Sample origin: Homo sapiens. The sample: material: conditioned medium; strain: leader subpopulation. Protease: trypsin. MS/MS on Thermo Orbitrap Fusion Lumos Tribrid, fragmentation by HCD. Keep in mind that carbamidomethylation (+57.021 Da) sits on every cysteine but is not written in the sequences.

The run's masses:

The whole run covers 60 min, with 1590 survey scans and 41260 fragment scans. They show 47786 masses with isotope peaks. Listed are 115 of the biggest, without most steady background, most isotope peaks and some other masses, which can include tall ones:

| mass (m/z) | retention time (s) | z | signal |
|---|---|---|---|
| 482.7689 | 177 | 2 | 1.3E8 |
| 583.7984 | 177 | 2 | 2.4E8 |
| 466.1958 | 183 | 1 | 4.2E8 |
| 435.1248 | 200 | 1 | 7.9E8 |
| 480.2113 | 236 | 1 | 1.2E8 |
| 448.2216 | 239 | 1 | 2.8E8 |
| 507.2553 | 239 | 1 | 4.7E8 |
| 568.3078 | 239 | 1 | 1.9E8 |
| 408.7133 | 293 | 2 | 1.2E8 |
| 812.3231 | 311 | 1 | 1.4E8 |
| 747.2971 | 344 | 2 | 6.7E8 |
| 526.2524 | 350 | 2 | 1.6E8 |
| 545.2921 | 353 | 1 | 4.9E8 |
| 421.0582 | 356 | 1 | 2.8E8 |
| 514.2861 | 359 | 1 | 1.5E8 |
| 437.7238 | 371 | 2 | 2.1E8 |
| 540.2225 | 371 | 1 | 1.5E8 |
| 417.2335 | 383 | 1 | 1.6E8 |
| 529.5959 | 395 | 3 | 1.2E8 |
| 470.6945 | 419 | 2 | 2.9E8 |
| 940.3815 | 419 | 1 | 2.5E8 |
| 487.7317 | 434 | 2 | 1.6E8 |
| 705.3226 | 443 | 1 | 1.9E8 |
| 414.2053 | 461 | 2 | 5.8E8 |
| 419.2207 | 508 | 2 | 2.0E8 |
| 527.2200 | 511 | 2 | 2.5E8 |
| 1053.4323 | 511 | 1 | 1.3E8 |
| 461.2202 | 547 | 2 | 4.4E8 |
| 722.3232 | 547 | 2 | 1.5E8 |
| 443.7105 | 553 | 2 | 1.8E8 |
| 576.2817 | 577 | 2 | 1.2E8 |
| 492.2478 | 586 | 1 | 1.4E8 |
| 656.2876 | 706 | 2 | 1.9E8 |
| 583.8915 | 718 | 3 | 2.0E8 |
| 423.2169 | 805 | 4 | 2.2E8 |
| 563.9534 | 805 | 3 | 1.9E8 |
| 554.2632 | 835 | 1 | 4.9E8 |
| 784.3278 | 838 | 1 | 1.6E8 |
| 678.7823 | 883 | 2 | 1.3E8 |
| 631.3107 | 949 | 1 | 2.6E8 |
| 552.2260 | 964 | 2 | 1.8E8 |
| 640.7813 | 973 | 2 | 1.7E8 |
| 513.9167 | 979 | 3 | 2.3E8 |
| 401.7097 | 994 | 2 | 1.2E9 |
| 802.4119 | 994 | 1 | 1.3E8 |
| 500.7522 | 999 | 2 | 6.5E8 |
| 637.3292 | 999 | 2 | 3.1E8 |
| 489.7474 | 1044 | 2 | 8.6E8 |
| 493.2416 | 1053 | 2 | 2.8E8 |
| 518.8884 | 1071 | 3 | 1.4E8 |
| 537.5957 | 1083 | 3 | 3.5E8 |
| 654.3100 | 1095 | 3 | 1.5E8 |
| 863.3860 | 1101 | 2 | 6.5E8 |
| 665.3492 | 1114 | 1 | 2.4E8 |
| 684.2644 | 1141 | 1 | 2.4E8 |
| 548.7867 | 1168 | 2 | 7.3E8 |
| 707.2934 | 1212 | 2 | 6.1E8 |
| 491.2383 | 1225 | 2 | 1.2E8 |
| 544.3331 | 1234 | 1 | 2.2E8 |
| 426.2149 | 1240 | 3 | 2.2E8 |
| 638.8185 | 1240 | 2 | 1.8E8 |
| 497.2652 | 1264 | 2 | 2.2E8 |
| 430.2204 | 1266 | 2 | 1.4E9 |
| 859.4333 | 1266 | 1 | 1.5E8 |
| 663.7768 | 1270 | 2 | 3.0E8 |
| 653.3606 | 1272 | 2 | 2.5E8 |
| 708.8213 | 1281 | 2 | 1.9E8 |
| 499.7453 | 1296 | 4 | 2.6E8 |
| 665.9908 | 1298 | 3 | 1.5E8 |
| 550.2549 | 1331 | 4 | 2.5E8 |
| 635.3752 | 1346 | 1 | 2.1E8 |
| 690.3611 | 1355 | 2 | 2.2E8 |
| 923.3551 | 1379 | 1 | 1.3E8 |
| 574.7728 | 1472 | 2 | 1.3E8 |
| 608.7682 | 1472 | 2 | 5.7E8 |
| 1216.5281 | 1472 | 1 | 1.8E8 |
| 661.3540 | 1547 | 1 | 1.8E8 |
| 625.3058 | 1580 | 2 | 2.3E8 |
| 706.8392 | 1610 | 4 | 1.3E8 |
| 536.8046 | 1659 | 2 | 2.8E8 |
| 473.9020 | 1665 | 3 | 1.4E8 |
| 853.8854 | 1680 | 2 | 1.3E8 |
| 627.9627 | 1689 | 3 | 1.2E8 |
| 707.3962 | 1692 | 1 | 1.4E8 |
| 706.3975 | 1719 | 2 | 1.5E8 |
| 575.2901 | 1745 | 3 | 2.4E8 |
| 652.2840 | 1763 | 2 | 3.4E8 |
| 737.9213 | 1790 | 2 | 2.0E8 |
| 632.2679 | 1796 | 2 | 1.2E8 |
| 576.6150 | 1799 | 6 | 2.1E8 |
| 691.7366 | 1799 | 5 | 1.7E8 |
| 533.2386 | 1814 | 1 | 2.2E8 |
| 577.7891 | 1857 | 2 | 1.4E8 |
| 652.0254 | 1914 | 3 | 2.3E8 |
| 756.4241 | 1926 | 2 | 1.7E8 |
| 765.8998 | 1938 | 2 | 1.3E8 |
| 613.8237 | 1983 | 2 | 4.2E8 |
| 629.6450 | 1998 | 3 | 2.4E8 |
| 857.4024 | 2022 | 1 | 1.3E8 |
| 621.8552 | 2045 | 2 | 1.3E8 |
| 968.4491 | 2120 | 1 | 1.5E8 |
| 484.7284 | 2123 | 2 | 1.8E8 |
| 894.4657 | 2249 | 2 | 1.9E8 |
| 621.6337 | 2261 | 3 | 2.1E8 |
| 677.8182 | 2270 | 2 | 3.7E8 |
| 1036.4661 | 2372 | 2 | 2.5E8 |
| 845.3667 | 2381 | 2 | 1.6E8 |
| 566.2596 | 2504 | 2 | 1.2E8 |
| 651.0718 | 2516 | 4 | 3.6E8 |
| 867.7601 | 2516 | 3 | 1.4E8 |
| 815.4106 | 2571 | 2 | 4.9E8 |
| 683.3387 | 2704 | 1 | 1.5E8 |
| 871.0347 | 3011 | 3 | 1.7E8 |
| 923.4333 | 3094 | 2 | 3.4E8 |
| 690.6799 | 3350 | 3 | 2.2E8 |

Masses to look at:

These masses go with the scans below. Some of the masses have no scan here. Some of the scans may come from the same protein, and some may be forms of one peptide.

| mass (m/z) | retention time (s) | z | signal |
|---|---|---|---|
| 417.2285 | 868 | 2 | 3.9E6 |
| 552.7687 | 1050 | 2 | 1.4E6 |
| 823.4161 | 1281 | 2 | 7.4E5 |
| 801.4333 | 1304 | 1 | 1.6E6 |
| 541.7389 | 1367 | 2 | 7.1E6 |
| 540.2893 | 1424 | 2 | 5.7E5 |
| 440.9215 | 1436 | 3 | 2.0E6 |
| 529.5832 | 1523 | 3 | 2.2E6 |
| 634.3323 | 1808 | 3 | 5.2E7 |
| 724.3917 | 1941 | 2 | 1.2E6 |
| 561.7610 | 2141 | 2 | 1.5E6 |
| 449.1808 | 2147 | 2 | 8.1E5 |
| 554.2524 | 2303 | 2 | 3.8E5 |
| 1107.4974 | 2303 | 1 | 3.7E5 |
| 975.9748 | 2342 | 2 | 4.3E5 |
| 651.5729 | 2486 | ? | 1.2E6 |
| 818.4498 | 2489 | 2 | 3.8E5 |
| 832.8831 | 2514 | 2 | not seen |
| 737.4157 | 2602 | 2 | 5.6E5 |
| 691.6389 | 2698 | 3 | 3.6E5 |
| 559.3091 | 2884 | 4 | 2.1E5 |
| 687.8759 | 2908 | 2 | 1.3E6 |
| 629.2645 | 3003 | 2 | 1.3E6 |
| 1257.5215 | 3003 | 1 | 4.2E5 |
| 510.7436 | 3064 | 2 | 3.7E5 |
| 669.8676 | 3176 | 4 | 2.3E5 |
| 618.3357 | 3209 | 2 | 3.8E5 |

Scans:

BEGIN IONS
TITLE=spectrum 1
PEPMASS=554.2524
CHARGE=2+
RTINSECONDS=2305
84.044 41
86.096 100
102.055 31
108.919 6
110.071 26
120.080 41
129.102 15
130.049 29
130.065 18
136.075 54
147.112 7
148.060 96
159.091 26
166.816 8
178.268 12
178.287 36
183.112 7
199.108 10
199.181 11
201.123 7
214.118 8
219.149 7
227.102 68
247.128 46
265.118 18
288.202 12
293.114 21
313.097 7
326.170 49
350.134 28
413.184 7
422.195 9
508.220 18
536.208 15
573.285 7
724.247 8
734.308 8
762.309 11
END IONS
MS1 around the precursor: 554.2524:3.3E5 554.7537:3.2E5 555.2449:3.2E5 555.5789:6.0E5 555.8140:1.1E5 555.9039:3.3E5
First choice: YEGWPEVVE
Confidence: almost certain
Source protein: Protein FAM3C (FAM3C, Q92520)
Assigned peaks:
y1: 148.060
y2: 247.128
b2: 293.114
b3: 350.134
b4: 536.208
b6: 762.309
y1-H2O: 130.049
a2: 265.118
a4: 508.220
a6: 734.308
internal-PEV: 326.170
internal-WPE: 413.184
imm E-H2O: 84.044
imm E: 102.055
imm Y: 136.075
imm W: 159.091

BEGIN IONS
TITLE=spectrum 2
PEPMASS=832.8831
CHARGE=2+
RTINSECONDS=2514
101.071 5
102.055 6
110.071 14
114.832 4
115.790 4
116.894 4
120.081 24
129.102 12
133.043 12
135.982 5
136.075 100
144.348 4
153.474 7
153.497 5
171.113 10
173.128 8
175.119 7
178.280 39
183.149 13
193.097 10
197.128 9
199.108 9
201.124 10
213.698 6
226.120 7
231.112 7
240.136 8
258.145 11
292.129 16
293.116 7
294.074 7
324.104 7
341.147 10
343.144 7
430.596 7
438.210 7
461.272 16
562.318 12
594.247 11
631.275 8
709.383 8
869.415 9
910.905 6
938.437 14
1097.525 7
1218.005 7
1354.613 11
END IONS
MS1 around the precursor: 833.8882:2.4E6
First choice: AGYEFDICFTSVQK
Confidence: highly likely
Source protein: Phosphoglycerate mutase 1 (PGAM1, P18669)
Assigned peaks:
y4: 461.272
y5: 562.318
y6: 709.383
y7: 869.415
y9: 1097.525
b3: 292.129
y1-H2O: 129.102
y2-NH3: 258.145
a2: 101.071
imm E: 102.055
imm F: 120.081
imm C(cam): 133.043
imm Y: 136.075

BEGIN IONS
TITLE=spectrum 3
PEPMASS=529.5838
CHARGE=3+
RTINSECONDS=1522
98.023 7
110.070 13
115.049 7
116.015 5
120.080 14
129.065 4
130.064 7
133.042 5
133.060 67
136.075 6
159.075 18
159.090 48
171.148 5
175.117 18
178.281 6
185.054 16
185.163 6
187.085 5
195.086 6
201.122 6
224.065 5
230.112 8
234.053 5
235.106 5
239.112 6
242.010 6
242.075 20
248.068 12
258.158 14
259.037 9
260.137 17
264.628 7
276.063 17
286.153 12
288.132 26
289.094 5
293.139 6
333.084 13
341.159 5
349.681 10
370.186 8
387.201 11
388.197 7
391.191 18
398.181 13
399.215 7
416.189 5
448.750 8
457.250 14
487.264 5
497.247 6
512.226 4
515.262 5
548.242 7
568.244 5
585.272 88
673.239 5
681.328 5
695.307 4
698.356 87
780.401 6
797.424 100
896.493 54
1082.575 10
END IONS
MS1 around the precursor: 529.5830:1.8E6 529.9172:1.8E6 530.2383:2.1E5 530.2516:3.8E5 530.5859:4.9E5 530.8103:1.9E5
First choice: DCGATWVVLGHSER
Confidence: almost certain
Source protein: Triosephosphate isomerase (TPI1, P60174)
Assigned peaks:
y1: 175.117
y3: 391.191
y4++: 264.628
y5: 585.272
y5++: 293.139
y6: 698.356
y6++: 349.681
y7: 797.424
y7++: 399.215
y8: 896.493
y8++: 448.750
y9: 1082.575
b2: 276.063
b3: 333.084
y2-H2O: 286.153
y5-NH3: 568.244
y6-NH3: 681.328
y7-NH3: 780.401
b6-H2O: 673.239
a2: 248.068
internal-GA: 129.065
internal-GH: 195.086
internal-GAT: 230.112
internal-TW-CO: 260.137
internal-TW: 288.132
internal-CGA: 289.094
internal-TWV: 387.201
internal-GATW: 416.189
imm H: 110.070
imm C(cam): 133.042
imm W: 159.090

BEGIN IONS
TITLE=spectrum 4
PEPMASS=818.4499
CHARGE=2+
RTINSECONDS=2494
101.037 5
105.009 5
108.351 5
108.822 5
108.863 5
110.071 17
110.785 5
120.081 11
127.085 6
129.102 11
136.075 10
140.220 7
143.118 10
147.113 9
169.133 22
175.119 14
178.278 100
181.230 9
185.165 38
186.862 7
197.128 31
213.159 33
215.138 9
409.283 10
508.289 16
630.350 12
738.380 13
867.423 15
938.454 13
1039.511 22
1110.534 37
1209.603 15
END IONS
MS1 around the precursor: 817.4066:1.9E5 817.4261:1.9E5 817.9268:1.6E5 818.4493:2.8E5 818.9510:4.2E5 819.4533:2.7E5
First choice: LVITVATAETEGYLR
Confidence: almost certain
Source protein: Multifunctional procollagen lysine hydroxylase and glycosyltransferase LH3 (PLOD3, O60568)
Assigned peaks:
y1: 175.119
y4: 508.289
y6: 738.380
y7: 867.423
y8: 938.454
y9: 1039.511
y10: 1110.534
y11: 1209.603
b2: 213.159
b4-H2O: 409.283
a2: 185.165
internal-IT-H2O: 197.128
internal-IT: 215.138
imm Y: 136.075

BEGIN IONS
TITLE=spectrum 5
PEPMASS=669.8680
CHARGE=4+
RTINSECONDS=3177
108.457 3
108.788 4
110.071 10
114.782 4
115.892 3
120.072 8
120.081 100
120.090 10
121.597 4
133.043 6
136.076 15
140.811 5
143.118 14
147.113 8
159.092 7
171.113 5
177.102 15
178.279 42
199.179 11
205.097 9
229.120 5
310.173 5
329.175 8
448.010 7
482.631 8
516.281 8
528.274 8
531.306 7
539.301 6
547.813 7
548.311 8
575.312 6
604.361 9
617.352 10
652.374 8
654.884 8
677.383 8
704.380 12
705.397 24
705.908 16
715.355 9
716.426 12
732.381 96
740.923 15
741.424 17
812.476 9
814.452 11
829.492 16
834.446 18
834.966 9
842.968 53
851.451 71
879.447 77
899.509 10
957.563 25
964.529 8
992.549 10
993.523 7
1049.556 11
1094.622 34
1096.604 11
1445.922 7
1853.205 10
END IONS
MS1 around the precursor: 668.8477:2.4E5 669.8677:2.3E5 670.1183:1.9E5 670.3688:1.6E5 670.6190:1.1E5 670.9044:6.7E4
First choice: RFLNSGGFIGFATTIHQIVRQWK
Confidence: almost certain
Source protein: Multifunctional procollagen lysine hydroxylase and glycosyltransferase LH3 (PLOD3, O60568)
Assigned peaks:
y1: 147.113
y4: 617.352
y5: 716.426
y6: 829.492
y7: 957.563
y8: 1094.622
y8++: 547.813
y9++: 604.361
y10++: 654.884
y11++: 705.397
y12++: 740.923
y13++: 814.452
y14++: 842.968
y15++: 899.509
b4: 531.306
b7: 732.381
b8: 879.447
b10: 1049.556
y6-NH3: 812.476
y8-NH3++: 539.301
y14-NH3++: 834.446
y16-NH3++: 964.529
b6-H2O++: 329.175
b7-NH3: 715.355
b10-H2O++: 516.281
b16-H2O++: 851.451
a7: 704.380
internal-IG-CO: 143.118
internal-IG: 171.113
internal-GF-CO: 177.102
internal-GF: 205.097
imm H: 110.071
imm F: 120.081
imm W: 159.092
y8++ iso1: 548.311
y12++ iso1: 741.424

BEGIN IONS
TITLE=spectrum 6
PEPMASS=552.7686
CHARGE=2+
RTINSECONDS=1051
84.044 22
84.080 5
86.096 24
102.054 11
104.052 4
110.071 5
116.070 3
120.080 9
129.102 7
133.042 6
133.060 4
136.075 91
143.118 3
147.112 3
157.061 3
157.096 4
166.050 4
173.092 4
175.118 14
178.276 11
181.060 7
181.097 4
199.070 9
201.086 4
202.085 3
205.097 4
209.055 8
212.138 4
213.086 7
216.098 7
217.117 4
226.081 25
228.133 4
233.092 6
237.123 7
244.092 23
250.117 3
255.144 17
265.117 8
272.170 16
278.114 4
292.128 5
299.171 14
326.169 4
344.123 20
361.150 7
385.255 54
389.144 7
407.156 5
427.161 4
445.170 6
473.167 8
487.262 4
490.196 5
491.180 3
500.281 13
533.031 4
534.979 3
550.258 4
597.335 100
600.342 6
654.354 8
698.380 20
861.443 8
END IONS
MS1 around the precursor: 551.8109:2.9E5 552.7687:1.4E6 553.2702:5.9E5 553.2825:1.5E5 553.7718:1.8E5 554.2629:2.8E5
First choice: ENYTPDLPR
Confidence: almost certain
Source protein: Interstitial collagenase (MMP1, P03956)
Assigned peaks:
y1: 175.118
y2: 272.170
y3: 385.255
y4: 500.281
y5: 597.335
y5++: 299.171
y6: 698.380
y7: 861.443
b2: 244.092
b3: 407.156
y2-NH3: 255.144
b2-H2O: 226.081
b3-H2O: 389.144
b4-H2O: 490.196
b4-NH3: 491.180
a1: 102.054
a2: 216.098
internal-PD: 213.086
internal-YT-CO: 237.123
internal-NY-CO: 250.117
internal-YT: 265.117
internal-NY: 278.114
internal-PDL: 326.169
imm E-H2O: 84.044
imm L/I: 86.096
imm Y: 136.075

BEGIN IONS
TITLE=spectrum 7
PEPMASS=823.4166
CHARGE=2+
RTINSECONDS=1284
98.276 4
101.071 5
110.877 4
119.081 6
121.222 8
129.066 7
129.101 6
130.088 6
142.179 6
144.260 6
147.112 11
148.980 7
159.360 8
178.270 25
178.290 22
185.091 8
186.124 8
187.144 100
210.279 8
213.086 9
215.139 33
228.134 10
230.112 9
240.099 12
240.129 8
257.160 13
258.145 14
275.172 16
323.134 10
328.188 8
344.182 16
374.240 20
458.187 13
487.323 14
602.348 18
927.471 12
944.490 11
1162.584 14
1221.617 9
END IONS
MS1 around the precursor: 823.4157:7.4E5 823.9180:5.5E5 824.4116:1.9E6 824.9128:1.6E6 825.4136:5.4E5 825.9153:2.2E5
First choice: TLETQEQDVDLVQK
Confidence: almost certain
Source protein: Interstitial collagenase (MMP1, P03956)
Assigned peaks:
y1: 147.112
y2: 275.172
y3: 374.240
y4: 487.323
y5: 602.348
b2: 215.139
b3: 344.182
y1-H2O: 129.101
y1-NH3: 130.088
y2-H2O: 257.160
y2-NH3: 258.145
y8-NH3: 927.471
a2: 187.144
internal-VQ: 228.134
internal-TQ: 230.112
internal-VDL: 328.188
internal-QDVD: 458.187
imm Q: 101.071

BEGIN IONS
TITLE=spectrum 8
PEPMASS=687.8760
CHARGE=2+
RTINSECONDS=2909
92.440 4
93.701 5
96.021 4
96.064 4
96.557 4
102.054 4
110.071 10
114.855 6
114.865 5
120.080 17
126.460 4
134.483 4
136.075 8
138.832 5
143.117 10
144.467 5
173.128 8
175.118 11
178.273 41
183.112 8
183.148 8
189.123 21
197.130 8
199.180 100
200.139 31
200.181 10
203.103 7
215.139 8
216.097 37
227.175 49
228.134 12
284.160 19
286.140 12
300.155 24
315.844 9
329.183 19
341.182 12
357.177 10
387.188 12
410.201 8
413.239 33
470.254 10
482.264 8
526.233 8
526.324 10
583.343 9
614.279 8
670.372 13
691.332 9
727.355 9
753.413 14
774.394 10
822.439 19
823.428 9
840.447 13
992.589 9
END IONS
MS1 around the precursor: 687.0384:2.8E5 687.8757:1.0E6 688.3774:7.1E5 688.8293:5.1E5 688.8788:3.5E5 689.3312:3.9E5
First choice: LIADLGSTSITNLG
Confidence: highly likely
Source protein: Protein FAM3C (FAM3C, Q92520)
Assigned peaks:
y2: 189.123
b2: 227.175
b4: 413.239
b5: 526.324
b6: 583.343
b7: 670.372
y3-NH3: 286.140
y4-NH3: 387.188
y8-H2O: 774.394
b8-H2O: 753.413
b9-H2O: 840.447
a2: 199.180
internal-IAD: 300.155
internal-ITN: 329.183
internal-ADLG: 357.177
a2 iso1: 200.181

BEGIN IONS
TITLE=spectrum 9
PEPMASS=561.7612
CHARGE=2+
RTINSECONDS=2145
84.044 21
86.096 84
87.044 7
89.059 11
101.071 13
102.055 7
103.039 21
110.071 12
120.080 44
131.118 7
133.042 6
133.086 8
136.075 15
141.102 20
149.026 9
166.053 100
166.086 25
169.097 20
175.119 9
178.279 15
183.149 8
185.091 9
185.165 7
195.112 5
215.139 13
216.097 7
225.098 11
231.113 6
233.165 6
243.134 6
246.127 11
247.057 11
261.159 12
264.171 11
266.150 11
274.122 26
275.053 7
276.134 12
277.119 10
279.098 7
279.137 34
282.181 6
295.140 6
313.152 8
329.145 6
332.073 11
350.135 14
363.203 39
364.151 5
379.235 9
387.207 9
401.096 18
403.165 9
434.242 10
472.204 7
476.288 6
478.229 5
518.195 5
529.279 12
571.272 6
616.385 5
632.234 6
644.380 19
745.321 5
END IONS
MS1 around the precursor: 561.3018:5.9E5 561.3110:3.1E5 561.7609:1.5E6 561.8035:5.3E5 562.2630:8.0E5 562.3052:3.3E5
First choice: ICLEDNVLM(+15.99)
Confidence: almost certain
Source protein: Protein FAM3C (FAM3C, Q92520)
Assigned peaks:
y1: 166.053
y2: 279.137
b2: 274.122
b3: 387.207
b6: 745.321
y2-CH4SO: 215.139
a2: 246.127
internal-DNV: 329.145
internal-CLE: 403.165
internal-LEDN: 472.204
internal-CLED: 518.195
imm E-H2O: 84.044
imm L/I: 86.096
imm E: 102.055
imm C(cam): 133.042

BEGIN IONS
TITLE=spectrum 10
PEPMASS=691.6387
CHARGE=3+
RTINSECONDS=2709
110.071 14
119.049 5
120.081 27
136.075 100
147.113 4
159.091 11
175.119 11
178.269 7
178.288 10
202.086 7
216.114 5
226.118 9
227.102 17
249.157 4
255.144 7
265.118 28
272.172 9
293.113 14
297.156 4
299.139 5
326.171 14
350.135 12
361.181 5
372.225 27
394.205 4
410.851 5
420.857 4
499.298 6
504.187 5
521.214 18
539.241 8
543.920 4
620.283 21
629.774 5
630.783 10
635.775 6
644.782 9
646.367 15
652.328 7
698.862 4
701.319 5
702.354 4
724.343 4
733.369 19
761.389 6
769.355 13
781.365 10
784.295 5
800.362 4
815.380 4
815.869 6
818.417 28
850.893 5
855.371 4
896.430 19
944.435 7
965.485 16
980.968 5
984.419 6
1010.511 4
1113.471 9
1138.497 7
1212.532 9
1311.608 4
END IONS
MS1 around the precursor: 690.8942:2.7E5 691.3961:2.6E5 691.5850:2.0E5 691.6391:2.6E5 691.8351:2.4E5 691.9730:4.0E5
Compared with scan 1, this peptide measures about 965.40 Da heavier. Shared peaks include scan 1's b2 and b3. Moved by the same mass: scan 1's y1 to 1113.471 (y9 here), y2 to 1212.532 (y10 here).
First choice: YEGWPEVVEMEGCIPQK and a sodium ion in place of a proton (+21.982 Da), position not fixed by the fragments
Confidence: highly likely
Source protein: Protein FAM3C (FAM3C, Q92520)
Assigned peaks:
y1: 147.113
y3: 372.225
y6: 702.354
y8: 984.419
y9: 1113.471
y10: 1212.532
y11: 1311.608
y13++: 769.355
b2: 293.113
b3: 350.135
a2: 265.118
internal-PEV: 326.171
imm Y: 136.075
imm W: 159.091

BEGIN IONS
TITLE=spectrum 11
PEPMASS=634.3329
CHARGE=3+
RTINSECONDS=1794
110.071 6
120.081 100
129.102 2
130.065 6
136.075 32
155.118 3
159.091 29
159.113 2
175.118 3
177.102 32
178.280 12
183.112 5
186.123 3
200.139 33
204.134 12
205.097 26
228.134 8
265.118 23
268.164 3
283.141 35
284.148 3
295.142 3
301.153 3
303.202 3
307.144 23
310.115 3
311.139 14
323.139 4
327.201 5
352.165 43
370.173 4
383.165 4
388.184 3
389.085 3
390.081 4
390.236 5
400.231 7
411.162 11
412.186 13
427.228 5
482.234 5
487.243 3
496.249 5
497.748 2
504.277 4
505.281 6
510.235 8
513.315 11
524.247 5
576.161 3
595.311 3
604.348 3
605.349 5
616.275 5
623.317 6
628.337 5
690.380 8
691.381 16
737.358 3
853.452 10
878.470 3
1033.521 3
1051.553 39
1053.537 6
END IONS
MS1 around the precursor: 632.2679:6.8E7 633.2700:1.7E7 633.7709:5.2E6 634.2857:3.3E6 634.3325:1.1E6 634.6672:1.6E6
First choice: NLVTGDHIPTPQDLPQR
Confidence: almost certain
Source protein: Alpha-endosulfine (ENSA, O43768)
Assigned peaks:
y1: 175.118
y3: 400.231
y4: 513.315
y5: 628.337
y7: 853.452
y7++: 427.228
y9: 1051.553
b2: 228.134
b3: 327.201
b7: 737.358
a2: 200.139
imm H: 110.071

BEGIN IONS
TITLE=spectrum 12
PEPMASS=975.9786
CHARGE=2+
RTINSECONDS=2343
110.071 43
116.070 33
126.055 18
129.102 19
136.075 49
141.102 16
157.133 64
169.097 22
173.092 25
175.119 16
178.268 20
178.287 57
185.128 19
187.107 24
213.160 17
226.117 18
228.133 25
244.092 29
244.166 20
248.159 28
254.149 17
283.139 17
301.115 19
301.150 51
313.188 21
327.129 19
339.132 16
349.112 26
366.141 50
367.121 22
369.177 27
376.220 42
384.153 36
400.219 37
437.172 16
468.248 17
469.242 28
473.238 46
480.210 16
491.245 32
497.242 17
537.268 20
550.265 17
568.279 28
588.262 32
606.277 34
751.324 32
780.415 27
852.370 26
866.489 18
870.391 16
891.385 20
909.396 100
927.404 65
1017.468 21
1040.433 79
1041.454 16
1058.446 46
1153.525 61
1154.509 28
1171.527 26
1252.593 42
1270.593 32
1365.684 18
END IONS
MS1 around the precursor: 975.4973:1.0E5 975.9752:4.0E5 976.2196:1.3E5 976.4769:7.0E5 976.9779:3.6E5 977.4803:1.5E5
First choice: unassigned

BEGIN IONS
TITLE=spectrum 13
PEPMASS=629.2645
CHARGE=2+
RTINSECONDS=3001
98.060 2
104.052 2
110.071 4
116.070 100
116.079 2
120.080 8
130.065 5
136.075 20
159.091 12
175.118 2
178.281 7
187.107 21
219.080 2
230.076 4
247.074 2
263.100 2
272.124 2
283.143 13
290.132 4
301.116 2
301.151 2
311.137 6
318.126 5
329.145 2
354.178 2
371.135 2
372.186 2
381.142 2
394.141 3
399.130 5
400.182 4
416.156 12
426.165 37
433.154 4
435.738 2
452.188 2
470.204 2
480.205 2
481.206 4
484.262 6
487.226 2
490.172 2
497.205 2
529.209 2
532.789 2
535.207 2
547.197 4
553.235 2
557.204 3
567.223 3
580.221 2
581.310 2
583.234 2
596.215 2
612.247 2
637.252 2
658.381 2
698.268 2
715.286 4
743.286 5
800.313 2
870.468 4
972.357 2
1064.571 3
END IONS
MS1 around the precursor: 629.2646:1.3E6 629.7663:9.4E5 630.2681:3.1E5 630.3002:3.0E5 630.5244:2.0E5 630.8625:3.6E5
First choice: YFDMWGGDVAP
Confidence: almost certain
Source protein: Protein FAM3C (FAM3C, Q92520)
Assigned peaks:
y1: 116.070
y2: 187.107
b2: 311.137
b3: 426.165
b4: 557.204
b5: 743.286
b6: 800.313
b8: 972.357
y1-H2O: 98.060
a2: 283.143
a4: 529.209
a5: 715.286
internal-DM-CO: 219.080
internal-GGD: 230.076
internal-DM: 247.074
internal-FD: 263.100
internal-GDV: 272.124
internal-MW-CO: 290.132
internal-MW: 318.126
internal-GGDV: 329.145
internal-FDM: 394.141
internal-WGGD: 416.156
internal-DMW: 433.154
internal-DMWG: 490.172
internal-FDMW: 580.221
imm M: 104.052
imm F: 120.080
imm Y: 136.075
imm W: 159.091

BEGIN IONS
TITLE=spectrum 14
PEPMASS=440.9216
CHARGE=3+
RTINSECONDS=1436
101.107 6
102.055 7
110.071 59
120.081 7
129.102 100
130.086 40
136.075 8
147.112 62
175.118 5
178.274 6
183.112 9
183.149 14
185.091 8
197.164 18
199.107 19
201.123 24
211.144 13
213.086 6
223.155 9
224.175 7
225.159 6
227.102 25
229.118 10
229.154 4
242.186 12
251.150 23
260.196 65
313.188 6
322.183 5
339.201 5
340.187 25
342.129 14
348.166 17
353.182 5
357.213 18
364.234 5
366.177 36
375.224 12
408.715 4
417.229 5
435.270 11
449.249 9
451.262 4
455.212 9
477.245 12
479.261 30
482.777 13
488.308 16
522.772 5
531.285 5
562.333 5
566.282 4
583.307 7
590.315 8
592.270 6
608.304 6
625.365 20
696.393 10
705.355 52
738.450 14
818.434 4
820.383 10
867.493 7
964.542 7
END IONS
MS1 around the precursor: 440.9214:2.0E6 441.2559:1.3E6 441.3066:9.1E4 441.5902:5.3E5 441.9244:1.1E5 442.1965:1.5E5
First choice: KLDPELHLDIK
Confidence: almost certain
Source protein: Interleukin enhancer-binding factor 2 (ILF2, Q12905)
Assigned peaks:
y1: 147.112
y2: 260.196
y3: 375.224
y4: 488.308
y5: 625.365
y5++: 313.188
y6: 738.450
y7: 867.493
y8: 964.542
y8++: 482.777
b2: 242.186
b3: 357.213
b5: 583.307
b6: 696.393
b7++: 417.229
b9++: 531.285
y1-H2O: 129.102
y1-NH3: 130.086
b2-H2O: 224.175
b2-NH3: 225.159
b3-H2O: 339.201
b3-NH3: 340.187
b5-NH3: 566.282
b7-NH3++: 408.715
b9-NH3++: 522.772
a1: 101.107
internal-DP-CO: 185.091
internal-PE-CO: 199.107
internal-LD-CO: 201.123
internal-DP: 213.086
internal-LH-CO: 223.155
internal-PE: 227.102
internal-LD: 229.118
internal-LH: 251.150
internal-DPE: 342.129
internal-LHL: 364.234
internal-HLD: 366.177
internal-LDPE: 455.212
internal-PELH: 477.245
internal-LHLD: 479.261
internal-PELHLD: 705.355
imm E: 102.055
imm H: 110.071

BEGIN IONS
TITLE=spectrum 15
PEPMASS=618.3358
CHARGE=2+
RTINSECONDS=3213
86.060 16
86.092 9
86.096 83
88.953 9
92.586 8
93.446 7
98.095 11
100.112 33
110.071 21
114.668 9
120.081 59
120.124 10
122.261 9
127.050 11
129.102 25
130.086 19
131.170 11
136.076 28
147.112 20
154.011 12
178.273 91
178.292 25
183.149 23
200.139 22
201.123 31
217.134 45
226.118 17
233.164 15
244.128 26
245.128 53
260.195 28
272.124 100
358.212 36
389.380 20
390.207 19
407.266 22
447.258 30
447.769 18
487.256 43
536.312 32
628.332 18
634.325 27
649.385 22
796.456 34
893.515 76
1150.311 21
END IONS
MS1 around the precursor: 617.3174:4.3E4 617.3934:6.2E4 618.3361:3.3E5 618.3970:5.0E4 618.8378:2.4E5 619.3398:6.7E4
First choice: GDVAPFIEFLK
Confidence: almost certain
Source protein: Protein FAM3C (FAM3C, Q92520)
Assigned peaks:
y1: 147.112
y2: 260.195
y3: 407.266
y4: 536.312
y5: 649.385
y6: 796.456
y7: 893.515
y7++: 447.258
b3: 272.124
y1-H2O: 129.102
y1-NH3: 130.086
a3: 244.128
internal-PF-CO: 217.134
internal-PF: 245.128
internal-PFI: 358.212
internal-PFIE: 487.256
internal-PFIEF: 634.325
imm L/I: 86.096
imm F: 120.081

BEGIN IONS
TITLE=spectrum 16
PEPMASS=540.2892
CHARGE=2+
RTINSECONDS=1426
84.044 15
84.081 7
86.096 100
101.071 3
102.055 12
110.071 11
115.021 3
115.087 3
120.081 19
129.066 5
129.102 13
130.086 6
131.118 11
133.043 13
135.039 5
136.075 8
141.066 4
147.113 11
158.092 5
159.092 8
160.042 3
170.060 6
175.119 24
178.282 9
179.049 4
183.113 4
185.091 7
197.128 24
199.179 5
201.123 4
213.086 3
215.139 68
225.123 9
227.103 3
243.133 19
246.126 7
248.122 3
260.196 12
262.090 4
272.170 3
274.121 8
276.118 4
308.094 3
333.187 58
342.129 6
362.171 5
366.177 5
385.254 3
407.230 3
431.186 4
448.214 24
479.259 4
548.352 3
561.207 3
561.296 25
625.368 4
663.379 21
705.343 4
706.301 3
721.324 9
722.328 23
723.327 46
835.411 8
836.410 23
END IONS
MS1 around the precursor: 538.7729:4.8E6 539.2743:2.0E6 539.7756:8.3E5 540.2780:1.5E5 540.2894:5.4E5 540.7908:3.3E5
Compared with scan 14, the neutral mass is about 241.18 Da lighter. The peaks in common include scan 14's y1, y2 and y5. Moved by the same mass: scan 14's b5 to 342.129 (b3 here).
First choice: DPELHLDIK
Confidence: about even
Source protein: Interleukin enhancer-binding factor 2 (ILF2, Q12905), if the peptide is right
Assigned peaks:
y1: 147.113
y2: 260.196
y5: 625.368
b2: 213.086
b3: 342.129
y1-H2O: 129.102
y1-NH3: 130.086
a2: 185.091
internal-HLD: 366.177
internal-LHLD: 479.259
imm E-H2O: 84.044
imm K-NH3: 84.081
imm L/I: 86.096
imm E: 102.055
imm H: 110.071

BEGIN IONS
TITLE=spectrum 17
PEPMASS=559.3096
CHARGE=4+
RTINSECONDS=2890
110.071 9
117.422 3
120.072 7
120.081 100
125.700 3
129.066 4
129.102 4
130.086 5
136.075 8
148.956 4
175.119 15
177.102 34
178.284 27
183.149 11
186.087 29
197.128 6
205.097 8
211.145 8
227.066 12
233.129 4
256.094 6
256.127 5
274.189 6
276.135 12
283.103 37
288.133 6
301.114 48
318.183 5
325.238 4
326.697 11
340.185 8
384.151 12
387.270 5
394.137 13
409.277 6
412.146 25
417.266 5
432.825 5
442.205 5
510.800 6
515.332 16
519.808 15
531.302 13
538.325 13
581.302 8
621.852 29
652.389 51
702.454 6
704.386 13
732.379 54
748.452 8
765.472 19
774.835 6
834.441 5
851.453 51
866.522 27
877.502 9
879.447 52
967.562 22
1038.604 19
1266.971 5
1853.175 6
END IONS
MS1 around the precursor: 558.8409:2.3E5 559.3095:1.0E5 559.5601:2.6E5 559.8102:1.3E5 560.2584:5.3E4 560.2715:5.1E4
Compared with scan 5, this peptide measures about 442.23 Da lighter. The peaks in common include scan 5's b4, b7 and b8. Moved by the same mass, divided by the ion's charge: scan 5's y4 to 175.119 (y1 here), y5 to 274.189 (y2 here), y7 to 515.332 (y4 here), y8 to 652.389 (y5 here), y8++ to 326.697 (y5++ here).
First choice: RFLNSGGFIGFATTIHQIVR
Confidence: almost certain
Source protein: Multifunctional procollagen lysine hydroxylase and glycosyltransferase LH3 (PLOD3, O60568)
Assigned peaks:
y1: 175.119
y2: 274.189
y3: 387.270
y4: 515.332
y5: 652.389
y5++: 326.697
y6: 765.472
y7: 866.522
y8: 967.562
y9: 1038.604
y9++: 519.808
y11++: 621.852
b3: 417.266
b4: 531.302
b7: 732.379
b8: 879.447
y5-NH3++: 318.183
y6-NH3: 748.452
y9-H2O++: 510.800
b16-H2O++: 851.453
a7: 704.386
internal-GF-CO: 177.102
internal-GF: 205.097
internal-GFA: 276.135
imm H: 110.071
imm F: 120.081

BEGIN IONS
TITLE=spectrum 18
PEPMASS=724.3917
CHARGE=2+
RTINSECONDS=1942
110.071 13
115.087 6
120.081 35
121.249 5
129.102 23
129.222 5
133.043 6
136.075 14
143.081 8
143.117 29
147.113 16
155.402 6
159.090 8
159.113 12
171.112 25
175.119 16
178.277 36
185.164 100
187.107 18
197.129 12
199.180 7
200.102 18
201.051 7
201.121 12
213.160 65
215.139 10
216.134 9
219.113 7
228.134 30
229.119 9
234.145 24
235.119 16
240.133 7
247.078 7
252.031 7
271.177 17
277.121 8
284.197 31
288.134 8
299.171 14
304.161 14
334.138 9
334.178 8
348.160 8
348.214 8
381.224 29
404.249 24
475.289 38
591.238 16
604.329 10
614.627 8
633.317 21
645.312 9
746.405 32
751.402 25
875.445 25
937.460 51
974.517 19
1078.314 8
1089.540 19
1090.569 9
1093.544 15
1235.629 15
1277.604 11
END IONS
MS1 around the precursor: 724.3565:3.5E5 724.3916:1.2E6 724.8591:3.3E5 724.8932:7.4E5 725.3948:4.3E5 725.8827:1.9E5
First choice: IVAAGVGEFEAGISK
Confidence: almost certain
Source protein: Elongation factor 1-alpha 1 (EEF1A1, P68104) (or a close relative)
Assigned peaks:
y1: 147.113
y2: 234.145
y4: 404.249
y5: 475.289
y6: 604.329
y7: 751.402
y9: 937.460
y11: 1093.544
y13: 1235.629
b2: 213.160
b3: 284.197
y1-H2O: 129.102
y2-H2O: 216.134
a2: 185.164
internal-AA-CO: 115.087
internal-AA: 143.081
internal-VA-CO: 143.117
internal-VA: 171.112
internal-AAG: 200.102
internal-IS: 201.121
internal-AGV: 228.134
internal-EF: 277.121
internal-VAAG: 299.171
internal-GEF: 334.138
imm F: 120.081

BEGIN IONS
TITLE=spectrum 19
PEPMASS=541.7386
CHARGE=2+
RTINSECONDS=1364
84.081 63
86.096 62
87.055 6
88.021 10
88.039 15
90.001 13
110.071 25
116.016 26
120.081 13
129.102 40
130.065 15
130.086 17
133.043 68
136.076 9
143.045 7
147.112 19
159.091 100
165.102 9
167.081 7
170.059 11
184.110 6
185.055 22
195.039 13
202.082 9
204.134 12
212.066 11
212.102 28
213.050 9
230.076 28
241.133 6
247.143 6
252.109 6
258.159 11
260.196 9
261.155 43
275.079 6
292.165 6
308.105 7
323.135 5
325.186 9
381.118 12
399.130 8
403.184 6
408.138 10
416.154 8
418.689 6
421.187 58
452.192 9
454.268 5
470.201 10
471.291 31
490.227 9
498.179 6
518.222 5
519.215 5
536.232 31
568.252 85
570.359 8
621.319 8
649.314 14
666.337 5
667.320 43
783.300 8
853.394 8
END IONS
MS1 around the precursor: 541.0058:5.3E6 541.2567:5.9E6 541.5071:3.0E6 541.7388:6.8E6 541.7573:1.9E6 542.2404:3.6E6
First choice: DNWVFCGGK
Confidence: almost certain
Source protein: Protein FAM3C (FAM3C, Q92520)
Assigned peaks:
y1: 147.112
y2: 204.134
y3: 261.155
y4: 421.187
y5: 568.252
y6: 667.320
y7: 853.394
b2: 230.076
b3: 416.154
y1-H2O: 129.102
y1-NH3: 130.086
y7-NH3++: 418.689
b2-H2O: 212.066
b2-NH3: 213.050
b3-NH3: 399.130
a1: 88.039
a2: 202.082
internal-VF: 247.143
internal-CGG: 275.079
internal-FC: 308.105
imm K-NH3: 84.081
imm N: 87.055
imm F: 120.081
imm C(cam): 133.043
imm W: 159.091
Another precursor seems to contribute: KYEDICPSTHNMDVPNIK/4 at m/z 541.01, with y2 260.196, b2 292.165, y4 471.291, b4 536.232, y5 570.359, b5 649.314

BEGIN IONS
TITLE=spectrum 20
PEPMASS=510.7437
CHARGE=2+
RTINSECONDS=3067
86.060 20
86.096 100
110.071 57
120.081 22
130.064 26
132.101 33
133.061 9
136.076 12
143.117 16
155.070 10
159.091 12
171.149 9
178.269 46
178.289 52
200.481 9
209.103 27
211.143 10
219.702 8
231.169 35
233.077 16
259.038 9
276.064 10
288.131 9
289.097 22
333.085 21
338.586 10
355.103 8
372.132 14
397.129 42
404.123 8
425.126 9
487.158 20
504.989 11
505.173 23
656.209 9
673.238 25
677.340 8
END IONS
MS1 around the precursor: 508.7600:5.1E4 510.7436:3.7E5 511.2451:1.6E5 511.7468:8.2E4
Against scan 3, this peptide measures about 566.26 Da lighter. The peaks in common include scan 3's b2 and b3. Moved by the same mass: that scan's y6 to 132.101 (y1 here), y7 to 231.169 (y2 here).
First choice: DCGATWVVL
Confidence: almost certain
Source protein: Triosephosphate isomerase (TPI1, P60174)
Assigned peaks:
y1: 132.101
y2: 231.169
b2: 276.064
b3: 333.085
b4: 404.123
b5: 505.173
b5-H2O: 487.158
b6-H2O: 673.238
internal-CGA: 289.097
imm L/I: 86.096
imm W: 159.091

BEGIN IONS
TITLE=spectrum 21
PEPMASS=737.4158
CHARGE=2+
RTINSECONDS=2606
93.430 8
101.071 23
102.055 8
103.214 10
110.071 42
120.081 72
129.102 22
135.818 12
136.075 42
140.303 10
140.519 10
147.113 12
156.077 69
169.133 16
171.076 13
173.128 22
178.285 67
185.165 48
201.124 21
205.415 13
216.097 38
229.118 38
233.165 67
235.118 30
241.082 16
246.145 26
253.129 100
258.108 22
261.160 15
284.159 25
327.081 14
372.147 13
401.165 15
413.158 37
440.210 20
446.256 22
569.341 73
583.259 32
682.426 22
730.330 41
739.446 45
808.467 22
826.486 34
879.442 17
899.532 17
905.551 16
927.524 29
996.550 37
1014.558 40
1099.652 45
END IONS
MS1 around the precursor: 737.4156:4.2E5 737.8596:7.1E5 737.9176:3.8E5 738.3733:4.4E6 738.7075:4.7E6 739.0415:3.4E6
First choice: RLIADLGSTSITNL
Confidence: almost certain
Source protein: Protein FAM3C (FAM3C, Q92520)
Assigned peaks:
y2: 246.145
b5: 569.341
b6: 682.426
b7: 739.446
b8: 826.486
b9: 927.524
b10: 1014.558
y2-NH3: 229.118
b8-H2O: 808.467
b10-H2O: 996.550
a9: 899.532

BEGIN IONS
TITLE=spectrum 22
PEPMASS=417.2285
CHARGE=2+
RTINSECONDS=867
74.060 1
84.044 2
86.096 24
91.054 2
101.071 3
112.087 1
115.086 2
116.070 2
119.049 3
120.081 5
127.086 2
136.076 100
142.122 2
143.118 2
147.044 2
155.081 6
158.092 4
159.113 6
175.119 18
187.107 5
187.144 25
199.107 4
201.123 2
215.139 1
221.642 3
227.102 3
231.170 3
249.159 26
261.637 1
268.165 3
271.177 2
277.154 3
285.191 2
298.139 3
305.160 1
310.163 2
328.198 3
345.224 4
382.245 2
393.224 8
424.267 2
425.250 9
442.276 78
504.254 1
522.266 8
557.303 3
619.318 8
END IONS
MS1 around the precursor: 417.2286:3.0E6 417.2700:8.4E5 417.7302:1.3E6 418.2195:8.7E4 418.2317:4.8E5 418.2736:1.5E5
First choice: YLDPGLR
Confidence: highly likely
Source protein: Multifunctional procollagen lysine hydroxylase and glycosyltransferase LH3 (PLOD3, O60568)
Assigned peaks:
y1: 175.119
y3: 345.224
y4: 442.276
y4++: 221.642
y5: 557.303
b2: 277.154
y1-NH3: 158.092
y2-NH3: 271.177
y3-NH3: 328.198
y4-H2O: 424.267
y4-NH3: 425.250
a2: 249.159
internal-PG-CO: 127.086
internal-PG: 155.081
internal-PGL: 268.165
imm L/I: 86.096
imm R-NH3: 112.087
imm Y: 136.076

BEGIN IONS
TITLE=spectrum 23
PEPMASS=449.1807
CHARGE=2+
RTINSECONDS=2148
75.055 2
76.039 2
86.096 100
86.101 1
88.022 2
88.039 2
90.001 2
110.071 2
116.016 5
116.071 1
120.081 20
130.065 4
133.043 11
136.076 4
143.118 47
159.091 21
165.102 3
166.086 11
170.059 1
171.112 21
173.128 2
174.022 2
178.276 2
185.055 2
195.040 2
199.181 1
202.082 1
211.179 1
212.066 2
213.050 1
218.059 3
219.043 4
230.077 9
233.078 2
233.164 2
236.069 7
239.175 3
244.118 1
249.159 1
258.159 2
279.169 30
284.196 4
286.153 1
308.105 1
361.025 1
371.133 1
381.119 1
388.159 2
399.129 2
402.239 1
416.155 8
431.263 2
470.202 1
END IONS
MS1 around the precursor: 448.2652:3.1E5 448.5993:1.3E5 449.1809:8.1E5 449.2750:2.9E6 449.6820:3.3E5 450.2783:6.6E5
First choice: unknown

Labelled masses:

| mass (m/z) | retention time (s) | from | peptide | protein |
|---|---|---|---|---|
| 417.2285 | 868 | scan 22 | YLDPGLR | PLOD3 |
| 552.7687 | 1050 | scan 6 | ENYTPDLPR | MMP1 |
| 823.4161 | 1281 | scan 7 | TLETQEQDVDLVQK | MMP1 |
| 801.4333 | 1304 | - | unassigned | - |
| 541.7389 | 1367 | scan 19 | DNWVFCGGK | FAM3C |
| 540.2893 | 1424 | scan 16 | DPELHLDIK (uncertain) | ILF2, if the peptide is right |
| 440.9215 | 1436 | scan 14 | KLDPELHLDIK | ILF2 |
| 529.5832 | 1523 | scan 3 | DCGATWVVLGHSER | TPI1 |
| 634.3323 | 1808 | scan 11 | NLVTGDHIPTPQDLPQR | ENSA |
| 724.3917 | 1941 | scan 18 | IVAAGVGEFEAGISK | EEF1A1 (or a close relative) |
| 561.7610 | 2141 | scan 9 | ICLEDNVLM(+15.99) | FAM3C |
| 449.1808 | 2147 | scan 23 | unassigned | - |
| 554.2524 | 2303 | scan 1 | YEGWPEVVE | FAM3C |
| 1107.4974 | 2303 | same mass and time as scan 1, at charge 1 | YEGWPEVVE | FAM3C |
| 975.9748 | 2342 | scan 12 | unassigned | - |
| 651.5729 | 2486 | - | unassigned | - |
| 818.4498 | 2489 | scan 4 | LVITVATAETEGYLR | PLOD3 |
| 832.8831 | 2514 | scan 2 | AGYEFDICFTSVQK | PGAM1 |
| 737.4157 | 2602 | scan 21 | RLIADLGSTSITNL | FAM3C |
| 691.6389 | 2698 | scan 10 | YEGWPEVVEMEGCIPQK plus a sodium ion in place of a proton (+21.982 Da), site not determined | FAM3C |
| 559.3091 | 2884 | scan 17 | RFLNSGGFIGFATTIHQIVR | PLOD3 |
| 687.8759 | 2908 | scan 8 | LIADLGSTSITNLG | FAM3C |
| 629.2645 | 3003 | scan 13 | YFDMWGGDVAP | FAM3C |
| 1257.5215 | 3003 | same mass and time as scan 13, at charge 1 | YFDMWGGDVAP | FAM3C |
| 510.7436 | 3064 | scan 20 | DCGATWVVL | TPI1 |
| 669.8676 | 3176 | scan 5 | RFLNSGGFIGFATTIHQIVRQWK | PLOD3 |
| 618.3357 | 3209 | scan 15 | GDVAPFIEFLK | FAM3C |

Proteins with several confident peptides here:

- Scans 1, 8, 9, 10, 13, 15, 19 and 21: 8 peptides of Protein FAM3C (FAM3C, Q92520). These scans cover residues 85-93, 121-137, 163-177, 180-188 and 209-225 of its 227 residues.
- Scans 3 and 20: 2 peptides of Triosephosphate isomerase (TPI1, P60174). These scans cover residues 86-99 of its 249 residues.
- Scans 4, 5, 17 and 22: 4 peptides of Multifunctional procollagen lysine hydroxylase and glycosyltransferase LH3 (PLOD3, O60568). These scans cover residues 40-54, 162-184 and 199-205 of its 738 residues.
- Scans 6 and 7: 2 peptides of Interstitial collagenase (MMP1, P03956). These scans cover residues 23-36 and 119-127 of its 469 residues.